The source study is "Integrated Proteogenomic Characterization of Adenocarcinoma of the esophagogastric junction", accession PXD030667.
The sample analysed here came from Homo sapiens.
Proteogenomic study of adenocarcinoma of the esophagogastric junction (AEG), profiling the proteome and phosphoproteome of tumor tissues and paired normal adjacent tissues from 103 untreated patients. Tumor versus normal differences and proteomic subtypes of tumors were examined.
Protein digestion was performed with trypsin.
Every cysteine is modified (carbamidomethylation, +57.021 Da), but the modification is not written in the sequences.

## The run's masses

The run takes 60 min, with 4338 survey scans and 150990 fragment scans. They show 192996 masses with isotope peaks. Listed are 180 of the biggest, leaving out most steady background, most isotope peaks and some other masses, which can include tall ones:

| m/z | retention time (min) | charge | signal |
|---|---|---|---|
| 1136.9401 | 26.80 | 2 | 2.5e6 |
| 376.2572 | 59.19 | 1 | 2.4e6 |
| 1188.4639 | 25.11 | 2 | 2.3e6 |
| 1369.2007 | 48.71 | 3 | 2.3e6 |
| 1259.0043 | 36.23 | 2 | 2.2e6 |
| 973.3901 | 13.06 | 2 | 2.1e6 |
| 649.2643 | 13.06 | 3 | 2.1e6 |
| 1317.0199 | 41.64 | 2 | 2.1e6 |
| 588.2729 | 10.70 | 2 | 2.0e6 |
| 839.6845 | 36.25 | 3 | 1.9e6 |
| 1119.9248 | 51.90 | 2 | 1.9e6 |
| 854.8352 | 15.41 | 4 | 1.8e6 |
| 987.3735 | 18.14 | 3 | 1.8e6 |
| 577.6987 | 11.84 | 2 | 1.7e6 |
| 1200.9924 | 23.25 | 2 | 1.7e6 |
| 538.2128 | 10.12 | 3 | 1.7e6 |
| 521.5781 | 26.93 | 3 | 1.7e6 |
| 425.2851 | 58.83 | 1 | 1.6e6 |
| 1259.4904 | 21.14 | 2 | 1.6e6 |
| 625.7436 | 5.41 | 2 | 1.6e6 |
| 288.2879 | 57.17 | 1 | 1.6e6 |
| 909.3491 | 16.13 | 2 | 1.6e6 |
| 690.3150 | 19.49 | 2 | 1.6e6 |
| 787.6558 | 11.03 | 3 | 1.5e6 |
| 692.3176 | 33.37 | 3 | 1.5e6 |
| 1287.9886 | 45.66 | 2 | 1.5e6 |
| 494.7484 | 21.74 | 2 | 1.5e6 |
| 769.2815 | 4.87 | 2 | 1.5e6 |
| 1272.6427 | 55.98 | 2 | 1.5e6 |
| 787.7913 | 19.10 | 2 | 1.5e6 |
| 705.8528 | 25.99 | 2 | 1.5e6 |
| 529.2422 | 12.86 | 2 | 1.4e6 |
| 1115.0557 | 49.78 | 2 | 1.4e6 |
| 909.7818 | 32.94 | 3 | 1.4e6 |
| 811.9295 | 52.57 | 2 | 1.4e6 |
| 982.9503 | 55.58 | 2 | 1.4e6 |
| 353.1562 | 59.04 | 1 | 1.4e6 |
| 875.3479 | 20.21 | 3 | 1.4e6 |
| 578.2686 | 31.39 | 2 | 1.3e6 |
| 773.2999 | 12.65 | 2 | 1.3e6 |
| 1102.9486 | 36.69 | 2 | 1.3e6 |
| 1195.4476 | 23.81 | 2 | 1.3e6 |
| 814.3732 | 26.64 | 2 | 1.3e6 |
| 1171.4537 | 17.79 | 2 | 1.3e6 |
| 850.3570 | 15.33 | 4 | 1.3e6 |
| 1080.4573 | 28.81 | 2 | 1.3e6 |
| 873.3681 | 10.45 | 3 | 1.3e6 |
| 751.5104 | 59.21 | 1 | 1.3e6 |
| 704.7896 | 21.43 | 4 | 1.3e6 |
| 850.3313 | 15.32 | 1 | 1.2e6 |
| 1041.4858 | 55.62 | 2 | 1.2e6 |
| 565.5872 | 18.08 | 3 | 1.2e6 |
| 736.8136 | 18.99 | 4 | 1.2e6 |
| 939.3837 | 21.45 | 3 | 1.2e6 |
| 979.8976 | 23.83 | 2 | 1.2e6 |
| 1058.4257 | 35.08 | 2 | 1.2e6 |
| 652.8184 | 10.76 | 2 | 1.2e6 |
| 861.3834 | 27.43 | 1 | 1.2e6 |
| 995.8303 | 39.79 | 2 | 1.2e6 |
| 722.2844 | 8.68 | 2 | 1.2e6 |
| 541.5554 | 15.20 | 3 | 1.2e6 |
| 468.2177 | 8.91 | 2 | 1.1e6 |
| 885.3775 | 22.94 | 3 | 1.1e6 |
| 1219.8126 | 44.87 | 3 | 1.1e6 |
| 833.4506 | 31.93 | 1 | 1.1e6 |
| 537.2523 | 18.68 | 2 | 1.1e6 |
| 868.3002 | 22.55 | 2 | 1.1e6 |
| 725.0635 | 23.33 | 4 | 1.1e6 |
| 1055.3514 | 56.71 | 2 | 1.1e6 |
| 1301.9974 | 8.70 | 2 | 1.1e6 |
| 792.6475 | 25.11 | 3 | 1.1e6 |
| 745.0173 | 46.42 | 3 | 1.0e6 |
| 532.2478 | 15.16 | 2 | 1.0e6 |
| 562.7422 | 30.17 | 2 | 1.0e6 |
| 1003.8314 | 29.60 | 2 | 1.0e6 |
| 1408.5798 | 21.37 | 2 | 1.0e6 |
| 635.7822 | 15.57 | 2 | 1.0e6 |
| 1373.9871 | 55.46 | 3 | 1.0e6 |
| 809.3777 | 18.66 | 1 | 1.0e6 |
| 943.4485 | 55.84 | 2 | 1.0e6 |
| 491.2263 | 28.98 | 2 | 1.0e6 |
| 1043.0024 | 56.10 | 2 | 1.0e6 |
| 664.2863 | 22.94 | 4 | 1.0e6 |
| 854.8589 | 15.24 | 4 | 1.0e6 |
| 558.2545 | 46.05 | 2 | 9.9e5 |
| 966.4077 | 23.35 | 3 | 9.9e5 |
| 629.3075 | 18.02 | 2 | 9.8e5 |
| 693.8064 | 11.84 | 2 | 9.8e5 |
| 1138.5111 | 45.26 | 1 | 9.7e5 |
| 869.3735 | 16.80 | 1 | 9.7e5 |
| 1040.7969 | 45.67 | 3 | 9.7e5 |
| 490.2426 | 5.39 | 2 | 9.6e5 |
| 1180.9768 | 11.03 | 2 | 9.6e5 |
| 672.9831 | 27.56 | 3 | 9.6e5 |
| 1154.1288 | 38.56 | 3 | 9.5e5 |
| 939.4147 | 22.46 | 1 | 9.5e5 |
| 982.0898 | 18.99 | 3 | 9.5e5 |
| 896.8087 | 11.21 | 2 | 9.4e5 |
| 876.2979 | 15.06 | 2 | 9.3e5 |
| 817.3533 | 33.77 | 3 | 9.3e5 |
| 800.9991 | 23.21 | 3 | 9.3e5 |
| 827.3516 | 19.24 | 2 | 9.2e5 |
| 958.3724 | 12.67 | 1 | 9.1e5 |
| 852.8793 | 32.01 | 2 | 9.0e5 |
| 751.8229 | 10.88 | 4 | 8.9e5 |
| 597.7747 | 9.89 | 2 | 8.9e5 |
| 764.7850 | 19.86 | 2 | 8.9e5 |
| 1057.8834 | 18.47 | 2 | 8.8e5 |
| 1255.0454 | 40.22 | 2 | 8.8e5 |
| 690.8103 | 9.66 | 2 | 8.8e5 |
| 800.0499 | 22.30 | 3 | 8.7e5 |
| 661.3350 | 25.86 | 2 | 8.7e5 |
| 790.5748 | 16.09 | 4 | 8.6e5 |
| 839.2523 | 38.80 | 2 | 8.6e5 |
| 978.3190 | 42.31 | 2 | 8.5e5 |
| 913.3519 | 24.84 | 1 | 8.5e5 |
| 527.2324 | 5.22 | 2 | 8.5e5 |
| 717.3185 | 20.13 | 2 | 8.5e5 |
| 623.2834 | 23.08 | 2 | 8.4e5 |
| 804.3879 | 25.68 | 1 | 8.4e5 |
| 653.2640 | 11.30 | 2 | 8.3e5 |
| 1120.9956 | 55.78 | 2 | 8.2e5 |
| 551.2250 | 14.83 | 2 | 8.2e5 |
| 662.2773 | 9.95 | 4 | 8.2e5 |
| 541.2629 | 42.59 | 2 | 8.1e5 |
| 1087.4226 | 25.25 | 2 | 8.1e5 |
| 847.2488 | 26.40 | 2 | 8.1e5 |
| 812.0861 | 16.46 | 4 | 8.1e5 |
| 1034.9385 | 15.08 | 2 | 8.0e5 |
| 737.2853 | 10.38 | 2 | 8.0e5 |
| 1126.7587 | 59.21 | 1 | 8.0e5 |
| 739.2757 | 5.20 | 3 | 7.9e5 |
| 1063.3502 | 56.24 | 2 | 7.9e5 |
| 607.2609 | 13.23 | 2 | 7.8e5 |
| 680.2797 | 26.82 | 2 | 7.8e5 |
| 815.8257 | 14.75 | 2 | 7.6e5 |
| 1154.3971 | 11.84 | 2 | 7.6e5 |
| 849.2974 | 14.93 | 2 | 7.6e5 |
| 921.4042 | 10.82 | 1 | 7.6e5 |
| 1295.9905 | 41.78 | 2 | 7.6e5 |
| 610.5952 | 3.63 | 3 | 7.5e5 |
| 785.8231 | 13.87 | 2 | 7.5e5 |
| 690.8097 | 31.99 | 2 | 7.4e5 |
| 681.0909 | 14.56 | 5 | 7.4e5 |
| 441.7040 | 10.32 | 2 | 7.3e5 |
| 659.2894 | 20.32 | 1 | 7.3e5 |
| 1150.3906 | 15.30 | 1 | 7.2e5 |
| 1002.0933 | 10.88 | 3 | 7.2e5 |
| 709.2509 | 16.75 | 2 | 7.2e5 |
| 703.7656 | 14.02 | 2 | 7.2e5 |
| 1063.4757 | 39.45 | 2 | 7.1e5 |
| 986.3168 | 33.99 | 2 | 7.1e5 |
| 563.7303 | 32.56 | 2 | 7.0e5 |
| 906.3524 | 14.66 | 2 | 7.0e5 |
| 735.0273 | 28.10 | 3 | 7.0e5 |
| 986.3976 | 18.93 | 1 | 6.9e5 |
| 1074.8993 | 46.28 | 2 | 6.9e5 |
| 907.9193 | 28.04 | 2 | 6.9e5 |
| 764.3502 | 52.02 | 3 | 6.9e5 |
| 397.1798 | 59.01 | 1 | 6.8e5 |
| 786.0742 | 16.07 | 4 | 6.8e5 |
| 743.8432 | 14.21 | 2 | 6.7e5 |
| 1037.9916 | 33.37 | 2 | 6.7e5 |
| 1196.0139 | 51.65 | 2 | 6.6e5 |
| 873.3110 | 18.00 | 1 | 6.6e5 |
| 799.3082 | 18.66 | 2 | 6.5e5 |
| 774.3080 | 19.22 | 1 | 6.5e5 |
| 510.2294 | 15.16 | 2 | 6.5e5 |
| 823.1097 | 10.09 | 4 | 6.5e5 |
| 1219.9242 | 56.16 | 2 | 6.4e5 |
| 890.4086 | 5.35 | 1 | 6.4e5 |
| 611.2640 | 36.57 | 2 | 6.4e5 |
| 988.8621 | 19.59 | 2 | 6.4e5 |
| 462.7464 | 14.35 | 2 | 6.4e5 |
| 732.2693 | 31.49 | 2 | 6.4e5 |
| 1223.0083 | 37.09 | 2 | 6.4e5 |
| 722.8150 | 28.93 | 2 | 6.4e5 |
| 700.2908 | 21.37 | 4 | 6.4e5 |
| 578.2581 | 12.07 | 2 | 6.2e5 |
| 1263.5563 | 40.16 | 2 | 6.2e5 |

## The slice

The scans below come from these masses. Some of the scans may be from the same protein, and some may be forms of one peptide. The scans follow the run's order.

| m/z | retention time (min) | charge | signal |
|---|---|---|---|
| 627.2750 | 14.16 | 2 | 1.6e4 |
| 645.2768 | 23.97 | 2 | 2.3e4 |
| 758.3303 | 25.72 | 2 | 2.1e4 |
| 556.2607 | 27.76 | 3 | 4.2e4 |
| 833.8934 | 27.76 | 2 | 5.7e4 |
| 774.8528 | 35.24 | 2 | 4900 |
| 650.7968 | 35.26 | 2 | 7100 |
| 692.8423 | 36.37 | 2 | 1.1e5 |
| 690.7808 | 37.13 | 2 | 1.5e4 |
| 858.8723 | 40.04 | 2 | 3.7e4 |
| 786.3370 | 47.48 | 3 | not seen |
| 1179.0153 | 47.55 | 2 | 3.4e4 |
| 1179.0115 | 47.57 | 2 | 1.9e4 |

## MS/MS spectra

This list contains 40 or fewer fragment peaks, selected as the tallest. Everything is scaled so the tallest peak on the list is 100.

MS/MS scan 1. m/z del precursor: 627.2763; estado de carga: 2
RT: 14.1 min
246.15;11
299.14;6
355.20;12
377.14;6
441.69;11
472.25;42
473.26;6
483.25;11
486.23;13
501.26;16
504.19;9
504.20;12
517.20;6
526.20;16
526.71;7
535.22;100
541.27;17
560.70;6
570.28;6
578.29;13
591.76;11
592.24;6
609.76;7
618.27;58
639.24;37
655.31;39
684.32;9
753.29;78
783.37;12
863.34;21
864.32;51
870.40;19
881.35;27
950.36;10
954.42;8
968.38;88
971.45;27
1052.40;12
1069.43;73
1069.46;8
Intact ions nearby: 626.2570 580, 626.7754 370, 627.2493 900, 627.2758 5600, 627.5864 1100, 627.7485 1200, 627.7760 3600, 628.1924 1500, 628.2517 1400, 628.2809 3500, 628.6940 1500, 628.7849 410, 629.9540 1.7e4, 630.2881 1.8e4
Peak annotations:
246.15	y2 +AR
472.25	y4 +PE
639.24	y5 +S[+79.9663]
753.29	y6 +N
377.14	y6 2+
881.35	y7 +Q
968.38	y8 +S
1069.43	y9 +T
535.22	y9 2+
591.76	y10 2+ +I
501.26	b5
541.27	y5-H3PO4
655.31	y6-H3PO4
783.37	y7-H3PO4
863.34	y7-H2O
864.32	y7-NH3
870.40	y8-H3PO4
950.36	y8-H2O
971.45	y9-H3PO4
1052.40	y9-NH3
486.23	y9-H3PO4 2+
526.20	y9-H2O 2+
355.20	b4-H2O
483.25	b5-H2O
684.32	b7-H3PO4
578.29	precursor-H3PO4 2+
618.27	precursor-H2O 2+
Rank 1: AITSQNS[+79.9663]PEAR - 0.99
From: Transcription elongation factor A protein 1 (TCEA1, P23193)

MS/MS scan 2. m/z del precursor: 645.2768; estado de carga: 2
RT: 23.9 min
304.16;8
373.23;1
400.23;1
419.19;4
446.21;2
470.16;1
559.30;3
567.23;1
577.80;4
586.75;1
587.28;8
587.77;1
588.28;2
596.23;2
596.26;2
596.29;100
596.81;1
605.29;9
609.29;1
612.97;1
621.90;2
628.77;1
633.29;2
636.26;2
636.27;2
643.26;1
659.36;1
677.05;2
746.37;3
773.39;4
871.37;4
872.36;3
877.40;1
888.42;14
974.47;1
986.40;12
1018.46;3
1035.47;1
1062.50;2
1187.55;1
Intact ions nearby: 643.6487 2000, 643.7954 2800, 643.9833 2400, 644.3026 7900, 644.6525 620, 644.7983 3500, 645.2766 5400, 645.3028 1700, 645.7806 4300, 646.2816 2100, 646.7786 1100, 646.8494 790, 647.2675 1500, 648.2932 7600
Peak annotations:
304.16	y2 +ER
419.19	y3 +D
633.29	y5 +VD
746.37	y6 +I
567.23	y9 2+ +YGS[+79.9663]
871.37	b7
986.40	b8 +D
1035.47	y9-H3PO4
446.21	b4-H3PO4
559.30	b5-H3PO4
773.39	b7-H3PO4
888.42	b8-H3PO4
596.29	precursor-H3PO4 2+
636.27	precursor-H2O 2+
Rank 1: RYGS[+79.9663]IVDDER - 0.98
From: Ras GTPase-activating-like protein IQGAP2 (IQGAP2, Q13576)

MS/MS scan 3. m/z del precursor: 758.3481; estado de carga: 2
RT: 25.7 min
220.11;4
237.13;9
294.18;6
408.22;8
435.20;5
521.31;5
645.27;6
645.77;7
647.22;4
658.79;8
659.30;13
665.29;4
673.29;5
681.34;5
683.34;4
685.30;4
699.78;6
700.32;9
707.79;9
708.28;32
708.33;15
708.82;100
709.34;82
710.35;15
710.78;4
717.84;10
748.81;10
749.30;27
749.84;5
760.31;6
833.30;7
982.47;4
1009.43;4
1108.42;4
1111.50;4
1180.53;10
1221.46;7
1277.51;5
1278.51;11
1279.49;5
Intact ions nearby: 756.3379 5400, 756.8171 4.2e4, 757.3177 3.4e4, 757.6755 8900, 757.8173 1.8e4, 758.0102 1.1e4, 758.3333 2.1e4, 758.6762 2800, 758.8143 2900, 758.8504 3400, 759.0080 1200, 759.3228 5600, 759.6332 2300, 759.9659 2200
Peak annotations:
685.30	b12 2+
749.84	precursor-NH3 2+
Rank 1: KQS[+79.9663]TDEEVTSLAK - 0.25; or KQSTDEEVTS[+79.9663]LAK - 0.15; or KQST[+79.9663]DEEVTSLAK - 0.15; or KQSTDEEVT[+79.9663]SLAK - 0.05
From: Transcription elongation factor A protein 1 (TCEA1, P23193), if the peptide is right

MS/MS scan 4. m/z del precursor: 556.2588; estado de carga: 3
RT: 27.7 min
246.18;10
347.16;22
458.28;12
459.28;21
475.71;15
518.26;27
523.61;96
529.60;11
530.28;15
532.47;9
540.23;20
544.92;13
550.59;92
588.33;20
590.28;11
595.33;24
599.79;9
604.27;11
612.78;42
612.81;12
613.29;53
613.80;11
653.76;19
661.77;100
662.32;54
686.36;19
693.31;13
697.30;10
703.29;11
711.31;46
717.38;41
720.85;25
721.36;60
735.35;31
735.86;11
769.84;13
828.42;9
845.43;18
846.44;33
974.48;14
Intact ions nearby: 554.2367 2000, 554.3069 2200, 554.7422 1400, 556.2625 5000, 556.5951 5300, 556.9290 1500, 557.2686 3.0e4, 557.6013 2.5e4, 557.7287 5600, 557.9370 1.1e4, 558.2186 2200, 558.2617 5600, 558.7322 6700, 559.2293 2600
Peak annotations:
246.18	y2 +VK
459.28	y4 +NV
588.33	y5 +E
717.38	y6 +E
845.43	y7 +Q
974.48	y8 +E
612.81	y10 2+ +LH
686.36	y11 2+ +F
769.84	y12 2+ +S[+79.9663]
693.31	b5
347.16	b5 2+
475.71	b7 2+ +EQ
540.23	b8 2+ +E
661.77	b10 2+ +EN
711.31	b11 2+ +V
828.42	y7-NH3
720.85	y12-H3PO4 2+
458.28	b4-H3PO4
595.33	b5-H3PO4
612.78	b10-H3PO4 2+
662.32	b11-H3PO4 2+
523.61	precursor-H3PO4 3+
550.59	precursor-NH3 3+
613.29	b10-H3PO4 2+ 13C
Rank 1: KS[+79.9663]FLHEQEENVVK - 0.99
From: Ras GTPase-activating-like protein IQGAP2 (IQGAP2, Q13576)

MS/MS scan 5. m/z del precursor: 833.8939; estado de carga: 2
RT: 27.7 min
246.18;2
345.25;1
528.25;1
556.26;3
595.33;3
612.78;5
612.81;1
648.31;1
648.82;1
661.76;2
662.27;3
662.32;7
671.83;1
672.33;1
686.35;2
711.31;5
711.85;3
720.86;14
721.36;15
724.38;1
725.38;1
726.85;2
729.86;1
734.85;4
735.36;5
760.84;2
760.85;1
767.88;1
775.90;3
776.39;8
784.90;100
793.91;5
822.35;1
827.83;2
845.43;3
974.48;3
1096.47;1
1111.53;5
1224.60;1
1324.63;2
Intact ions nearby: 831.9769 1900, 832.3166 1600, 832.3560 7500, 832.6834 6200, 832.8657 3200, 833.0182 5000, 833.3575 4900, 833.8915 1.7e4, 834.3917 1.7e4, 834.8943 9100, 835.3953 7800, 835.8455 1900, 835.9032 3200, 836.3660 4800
The same neutral mass as scan 4, at another charge and at about the same time. Shared peaks include scan 4's b10 2+, b11 2+, y2, y7, y8, y10 2+ and y11 2+.
Peak annotations:
246.18	y2 +VK
345.25	y3 +V
845.43	y7
974.48	y8 +E
1111.53	y9 +H
1224.60	y10 +L
612.81	y10 2+
686.35	y11 2+ +F
556.26	b4
822.35	b6 +HE
661.76	b10 2+
711.31	b11 2+ +V
760.84	b12 2+ +V
720.86	y12-H3PO4 2+
595.33	b5-H3PO4
724.38	b6-H3PO4
612.78	b10-H3PO4 2+
662.32	b11-H3PO4 2+
711.85	b12-H3PO4 2+
528.25	a4
784.90	precursor-H3PO4 2+
662.27	b10 2+ 13C
721.36	y12-H3PO4 2+ 13C
Rank 1: KS[+79.9663]FLHEQEENVVK - 0.99
From: Ras GTPase-activating-like protein IQGAP2 (IQGAP2, Q13576)

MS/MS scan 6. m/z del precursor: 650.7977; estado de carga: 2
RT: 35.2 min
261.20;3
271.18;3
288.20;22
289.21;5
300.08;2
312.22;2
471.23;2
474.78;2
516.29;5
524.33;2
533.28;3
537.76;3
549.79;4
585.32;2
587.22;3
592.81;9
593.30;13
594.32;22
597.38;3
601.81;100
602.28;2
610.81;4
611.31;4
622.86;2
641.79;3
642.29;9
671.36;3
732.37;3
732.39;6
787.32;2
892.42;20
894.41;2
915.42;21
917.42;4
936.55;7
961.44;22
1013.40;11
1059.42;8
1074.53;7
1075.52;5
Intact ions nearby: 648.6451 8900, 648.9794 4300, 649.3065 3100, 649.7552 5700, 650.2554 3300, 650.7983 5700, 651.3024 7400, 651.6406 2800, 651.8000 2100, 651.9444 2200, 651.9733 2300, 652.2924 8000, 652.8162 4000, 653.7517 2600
Peak annotations:
288.20	y2 +LR
732.39	y6
892.42	y7 +C
1059.42	y8 +S[+79.9663]
1013.40	b8
271.18	y2-NH3
961.44	y8-H3PO4
1074.53	y9-H3PO4
537.76	y9-H3PO4 2+
671.36	b6-H3PO4
915.42	b8-H3PO4
601.81	precursor-H3PO4 2+
642.29	precursor-NH3 2+
Rank 1: KLS[+79.9663]CSLEDLR - 0.99
From: Liprin-beta-2 (PPFIBP2, Q8ND30)

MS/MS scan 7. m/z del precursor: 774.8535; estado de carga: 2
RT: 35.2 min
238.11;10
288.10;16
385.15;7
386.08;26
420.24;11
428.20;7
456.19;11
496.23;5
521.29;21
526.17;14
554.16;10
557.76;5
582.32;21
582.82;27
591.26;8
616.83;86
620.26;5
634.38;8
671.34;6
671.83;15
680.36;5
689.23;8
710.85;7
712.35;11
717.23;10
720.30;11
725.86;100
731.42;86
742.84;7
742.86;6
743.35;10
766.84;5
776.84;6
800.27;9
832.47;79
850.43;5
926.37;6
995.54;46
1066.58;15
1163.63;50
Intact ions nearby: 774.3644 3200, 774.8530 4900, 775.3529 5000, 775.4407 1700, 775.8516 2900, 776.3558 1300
Peak annotations:
420.24	y4
521.29	y5 +T
634.38	y6 +L
731.42	y7 +P
832.47	y8 +T
995.54	y9 +Y
1066.58	y10 +A
1163.63	y11 +P
582.32	y11 2+
386.08	b3 +M[+15.9949]AS[+79.9663]
554.16	b5 +PA
717.23	b6 +Y
616.83	y12-H3PO4 2+
288.10	b3-H3PO4
385.15	b4-H3PO4
456.19	b5-H3PO4
720.30	b7-H3PO4
800.27	b7-H2O
526.17	a5
689.23	a6
725.86	precursor-H3PO4 2+
582.82	y11 2+ 13C
Rank 1: M[+15.9949]AS[+79.9663]PAYTPLTTTAK - 0.99
From: Liprin-beta-2 (PPFIBP2, Q8ND30)

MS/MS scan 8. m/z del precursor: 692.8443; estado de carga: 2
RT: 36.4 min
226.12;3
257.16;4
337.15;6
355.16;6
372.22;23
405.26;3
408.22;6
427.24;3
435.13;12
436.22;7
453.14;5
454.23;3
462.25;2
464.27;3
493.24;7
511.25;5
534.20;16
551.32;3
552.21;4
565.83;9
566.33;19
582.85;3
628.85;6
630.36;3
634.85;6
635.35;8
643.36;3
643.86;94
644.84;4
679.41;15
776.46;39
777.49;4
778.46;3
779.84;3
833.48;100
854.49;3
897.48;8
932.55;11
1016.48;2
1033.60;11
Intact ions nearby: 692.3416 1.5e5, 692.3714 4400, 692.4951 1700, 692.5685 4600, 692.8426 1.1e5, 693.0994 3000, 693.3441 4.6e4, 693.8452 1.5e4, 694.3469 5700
Peak annotations:
372.22	y3 +PQK
679.41	y6 +PPL
776.46	y7 +P
833.48	y8 +G
932.55	y9 +V
1033.60	y10 +T
565.83	y11 2+ +P
453.14	b4
552.21	b5 +V
355.16	b4-H3PO4
435.13	b4-H2O
454.23	b5-H3PO4
534.20	b5-H2O
511.25	b6-H3PO4
643.86	precursor-H3PO4 2+
630.36	PPPLPQ internal
Rank 1: SS[+79.9663]PTVGPPPLPQK - 0.85; or S[+79.9663]SPTVGPPPLPQK - 0.10
From: Liprin-beta-2 (PPFIBP2, Q8ND30)

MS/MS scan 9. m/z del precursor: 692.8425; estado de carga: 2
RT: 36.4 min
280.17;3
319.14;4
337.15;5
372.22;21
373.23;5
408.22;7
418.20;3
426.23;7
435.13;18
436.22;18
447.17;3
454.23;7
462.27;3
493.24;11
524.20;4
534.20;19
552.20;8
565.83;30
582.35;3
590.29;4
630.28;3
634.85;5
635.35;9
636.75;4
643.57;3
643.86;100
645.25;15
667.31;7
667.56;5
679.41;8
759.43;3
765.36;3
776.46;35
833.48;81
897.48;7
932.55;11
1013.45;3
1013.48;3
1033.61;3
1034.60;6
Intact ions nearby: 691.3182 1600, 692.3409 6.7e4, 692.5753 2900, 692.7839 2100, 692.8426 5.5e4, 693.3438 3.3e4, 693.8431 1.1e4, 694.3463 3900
Same precursor as scan 8 and at about the same time. Shared peaks include that scan's b5, y3, y6, y7, y8, y9, y10 and y11 2+.
Peak annotations:
372.22	y3 +PQK
582.35	y5 +PL
679.41	y6 +P
776.46	y7 +P
833.48	y8 +G
932.55	y9 +V
1033.61	y10 +T
565.83	y11 2+ +P
552.20	b5
1013.48	b10
759.43	y7-NH3
435.13	b4-H2O
454.23	b5-H3PO4
534.20	b5-H2O
643.86	precursor-H3PO4 2+
Rank 1: SS[+79.9663]PTVGPPPLPQK - 0.85; or S[+79.9663]SPTVGPPPLPQK - 0.15
From: Liprin-beta-2 (PPFIBP2, Q8ND30)

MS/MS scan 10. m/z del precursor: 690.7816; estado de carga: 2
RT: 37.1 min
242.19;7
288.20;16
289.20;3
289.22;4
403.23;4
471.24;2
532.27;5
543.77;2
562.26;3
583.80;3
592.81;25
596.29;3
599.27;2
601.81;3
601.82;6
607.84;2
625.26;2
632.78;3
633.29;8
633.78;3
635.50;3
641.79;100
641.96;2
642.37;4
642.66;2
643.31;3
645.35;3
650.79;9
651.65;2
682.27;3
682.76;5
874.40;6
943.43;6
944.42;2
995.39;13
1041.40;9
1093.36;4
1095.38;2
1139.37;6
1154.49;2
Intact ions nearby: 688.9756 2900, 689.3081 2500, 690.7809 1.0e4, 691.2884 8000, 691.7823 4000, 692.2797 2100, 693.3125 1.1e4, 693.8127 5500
Compared with scan 6, this peptide measures about 79.97 Da heavier. Recurring here: scan 6's y2. Shifted by that mass: that scan's b8 to 1093.36, y8 to 1139.37.
Peak annotations:
288.20	y2 +LR
403.23	y3 +D
532.27	y4 +E
645.35	y5 +L
1139.37	y8 +S[+79.9663]CS[+79.9663]
242.19	b2 +KL
1093.36	b8
874.40	y7-H3PO4
1041.40	y8-H3PO4
1154.49	y9-H3PO4
471.24	b4-H3PO4
995.39	b8-H3PO4
641.79	precursor-H3PO4 2+
682.27	precursor-NH3 2+
Rank 1: KLS[+79.9663]CS[+79.9663]LEDLR - 0.99
From: Liprin-beta-2 (PPFIBP2, Q8ND30)

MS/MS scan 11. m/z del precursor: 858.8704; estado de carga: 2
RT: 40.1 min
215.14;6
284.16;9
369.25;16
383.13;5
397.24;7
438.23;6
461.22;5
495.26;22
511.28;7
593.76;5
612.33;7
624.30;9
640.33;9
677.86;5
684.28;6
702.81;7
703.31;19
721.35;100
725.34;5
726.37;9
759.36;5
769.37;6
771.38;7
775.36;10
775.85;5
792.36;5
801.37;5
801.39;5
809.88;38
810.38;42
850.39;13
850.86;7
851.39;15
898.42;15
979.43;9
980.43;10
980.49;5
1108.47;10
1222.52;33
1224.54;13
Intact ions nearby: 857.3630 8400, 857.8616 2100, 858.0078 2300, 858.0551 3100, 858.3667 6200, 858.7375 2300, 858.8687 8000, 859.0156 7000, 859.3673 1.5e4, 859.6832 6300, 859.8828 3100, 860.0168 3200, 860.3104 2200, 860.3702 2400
Peak annotations:
438.23	y4
495.26	y5 +G
624.30	y6 +E
721.35	y7 +P
850.39	y8 +E
979.43	y9 +E
1108.47	y10 +E
1222.52	y11 +N
215.14	b2 +TL
759.36	y14-H3PO4 2+
284.16	b3-H3PO4
397.24	b4-H3PO4
511.28	b5-H3PO4
640.33	b6-H3PO4
769.37	b7-H3PO4
898.42	b8-H3PO4
809.88	precursor-H3PO4 2+
810.38	precursor-H3PO4 2+ 13C
980.43	y9 13C
Rank 1: TLS[+79.9663]INEEEPEGGFSK - 0.95
From: Liprin-beta-2 (PPFIBP2, Q8ND30)

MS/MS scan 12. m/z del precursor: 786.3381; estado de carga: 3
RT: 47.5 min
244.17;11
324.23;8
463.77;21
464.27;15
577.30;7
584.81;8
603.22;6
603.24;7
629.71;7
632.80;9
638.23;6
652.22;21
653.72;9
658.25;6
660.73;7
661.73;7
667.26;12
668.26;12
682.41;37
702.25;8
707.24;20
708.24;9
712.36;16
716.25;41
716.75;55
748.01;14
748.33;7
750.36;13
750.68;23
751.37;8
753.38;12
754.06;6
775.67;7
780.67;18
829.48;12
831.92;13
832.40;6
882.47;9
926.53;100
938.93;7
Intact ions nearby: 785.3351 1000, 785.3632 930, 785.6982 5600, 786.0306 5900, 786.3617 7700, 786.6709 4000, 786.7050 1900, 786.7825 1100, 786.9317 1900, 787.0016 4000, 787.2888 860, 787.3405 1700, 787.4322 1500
Peak annotations:
244.17	y2 +PK
682.41	y6
829.48	y7 +F
926.53	y8 +P
463.77	y8 2+
584.81	y10 2+ +NQ
652.22	b11 2+
716.25	b12 2+ +Q
603.22	b11-H3PO4 2+
667.26	b12-H3PO4 2+
707.24	b12-H2O 2+
780.67	precursor-NH3 3+
716.75	b12 2+ 13C
Rank 1: S[+79.9663]ESVDKCMDGNQPFPVLEPK - 0.60; or SES[+79.9663]VDKCMDGNQPFPVLEPK - 0.30
From: Liprin-beta-2 (PPFIBP2, Q8ND30)

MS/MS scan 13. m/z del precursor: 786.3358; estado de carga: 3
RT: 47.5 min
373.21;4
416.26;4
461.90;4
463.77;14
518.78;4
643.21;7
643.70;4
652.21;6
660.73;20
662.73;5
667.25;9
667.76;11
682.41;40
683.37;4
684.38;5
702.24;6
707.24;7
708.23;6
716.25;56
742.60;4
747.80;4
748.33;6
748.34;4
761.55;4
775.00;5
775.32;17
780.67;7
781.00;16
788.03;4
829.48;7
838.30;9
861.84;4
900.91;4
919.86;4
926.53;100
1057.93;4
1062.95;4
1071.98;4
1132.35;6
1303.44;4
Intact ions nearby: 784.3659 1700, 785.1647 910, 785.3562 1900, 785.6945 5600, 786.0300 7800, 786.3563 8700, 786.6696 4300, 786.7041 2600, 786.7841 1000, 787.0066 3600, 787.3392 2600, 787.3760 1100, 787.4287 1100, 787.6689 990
Peak annotations:
373.21	y3 +EPK
682.41	y6 +PVL
829.48	y7 +F
926.53	y8 +P
463.77	y8 2+
1132.35	b9
1303.44	b11 +GN
652.21	b11 2+
716.25	b12 2+ +Q
838.30	b14 2+ +PF
518.78	y9-H2O 2+
643.21	b11-H2O 2+
643.70	b11-NH3 2+
667.25	b12-H3PO4 2+
707.24	b12-H2O 2+
780.67	precursor-NH3 3+
683.37	PFPVLE internal
667.76	b12-H3PO4 2+ 13C
781.00	precursor-NH3 3+ 13C
Rank 1: S[+79.9663]ESVDKCMDGNQPFPVLEPK - 0.60; or SES[+79.9663]VDKCMDGNQPFPVLEPK - 0.25
From: Liprin-beta-2 (PPFIBP2, Q8ND30)

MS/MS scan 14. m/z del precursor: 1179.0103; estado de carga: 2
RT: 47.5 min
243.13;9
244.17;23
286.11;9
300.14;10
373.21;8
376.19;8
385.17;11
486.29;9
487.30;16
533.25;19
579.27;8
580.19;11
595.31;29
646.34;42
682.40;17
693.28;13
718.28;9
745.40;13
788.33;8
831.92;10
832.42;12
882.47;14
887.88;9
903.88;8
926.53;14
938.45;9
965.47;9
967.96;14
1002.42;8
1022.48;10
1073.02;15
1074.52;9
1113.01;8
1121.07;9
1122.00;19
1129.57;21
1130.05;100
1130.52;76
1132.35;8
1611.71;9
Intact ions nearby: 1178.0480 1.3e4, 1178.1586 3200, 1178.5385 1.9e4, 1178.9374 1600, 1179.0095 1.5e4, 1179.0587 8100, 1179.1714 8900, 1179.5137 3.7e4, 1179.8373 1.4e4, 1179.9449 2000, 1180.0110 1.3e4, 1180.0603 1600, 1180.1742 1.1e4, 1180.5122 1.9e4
Peak annotations:
244.17	y2 +PK
373.21	y3 +E
486.29	y4 +L
682.40	y6 +PV
926.53	y8 +PF
1132.35	b9
1022.48	y18-NH3 2+
286.11	b3-H3PO4
385.17	b4-H3PO4
788.33	b7-H3PO4
Rank 1: S[+79.9663]ESVDKCMDGNQPFPVLEPK - 0.85
From: Liprin-beta-2 (PPFIBP2, Q8ND30)

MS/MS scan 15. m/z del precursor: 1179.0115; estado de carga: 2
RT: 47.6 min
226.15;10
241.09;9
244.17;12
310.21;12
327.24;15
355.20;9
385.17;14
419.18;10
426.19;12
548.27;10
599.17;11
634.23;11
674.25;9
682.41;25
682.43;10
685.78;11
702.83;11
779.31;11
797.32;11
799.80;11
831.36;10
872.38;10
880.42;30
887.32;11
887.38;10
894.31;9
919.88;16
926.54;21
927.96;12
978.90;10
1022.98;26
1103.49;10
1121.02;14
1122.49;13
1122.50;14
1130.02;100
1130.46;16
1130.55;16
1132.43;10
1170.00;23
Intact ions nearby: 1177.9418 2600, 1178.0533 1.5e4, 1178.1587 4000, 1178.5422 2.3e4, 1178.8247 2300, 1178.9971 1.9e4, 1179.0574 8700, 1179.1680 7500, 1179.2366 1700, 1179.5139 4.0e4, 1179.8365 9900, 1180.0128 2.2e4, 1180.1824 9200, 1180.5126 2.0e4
Same precursor as scan 14 and at about the same time. Recurring here: scan 14's y2, y6 and y8.
Peak annotations:
244.17	y2 +PK
682.41	y6
926.54	y8 +PF
880.42	y15 2+
226.15	y2-H2O
355.20	y3-H2O
385.17	b4-H3PO4
887.38	b16-H3PO4 2+
1130.02	precursor-H3PO4 2+
1170.00	precursor-H2O 2+
Rank 1: S[+79.9663]ESVDKCMDGNQPFPVLEPK - 0.85
From: Liprin-beta-2 (PPFIBP2, Q8ND30)

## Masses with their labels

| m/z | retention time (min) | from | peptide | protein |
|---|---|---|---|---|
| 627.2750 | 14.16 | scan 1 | AITSQNS[+79.9663]PEAR | TCEA1 |
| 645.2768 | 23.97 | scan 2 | RYGS[+79.9663]IVDDER | IQGAP2 |
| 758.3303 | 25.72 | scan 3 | KQS[+79.9663]TDEEVTSLAK (only a guess) | TCEA1, if the peptide is right |
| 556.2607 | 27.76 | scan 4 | KS[+79.9663]FLHEQEENVVK | IQGAP2 |
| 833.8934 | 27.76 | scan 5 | KS[+79.9663]FLHEQEENVVK | IQGAP2 |
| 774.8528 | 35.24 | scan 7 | M[+15.9949]AS[+79.9663]PAYTPLTTTAK | PPFIBP2 |
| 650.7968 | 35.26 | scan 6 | KLS[+79.9663]CSLEDLR | PPFIBP2 |
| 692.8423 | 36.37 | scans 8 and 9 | SS[+79.9663]PTVGPPPLPQK (site uncertain) | PPFIBP2 |
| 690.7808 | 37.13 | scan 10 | KLS[+79.9663]CS[+79.9663]LEDLR | PPFIBP2 |
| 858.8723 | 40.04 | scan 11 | TLS[+79.9663]INEEEPEGGFSK | PPFIBP2 |
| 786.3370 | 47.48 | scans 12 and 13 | S[+79.9663]ESVDKCMDGNQPFPVLEPK (site uncertain) | PPFIBP2 |
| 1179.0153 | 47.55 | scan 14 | S[+79.9663]ESVDKCMDGNQPFPVLEPK | PPFIBP2 |
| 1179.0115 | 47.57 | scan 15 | S[+79.9663]ESVDKCMDGNQPFPVLEPK | PPFIBP2 |

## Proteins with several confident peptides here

- Scans 2, 4 and 5: 2 peptides of Ras GTPase-activating-like protein IQGAP2 (IQGAP2, Q13576). These scans cover residues 13-22 and 684-696 of its 1575 residues.
- Scans 6, 7, 8, 9, 10, 11, 12, 13, 14 and 15: 5 peptides of Liprin-beta-2 (PPFIBP2, Q8ND30). These scans cover residues 327-341, 362-374, 383-412 and 797-810 of its 876 residues.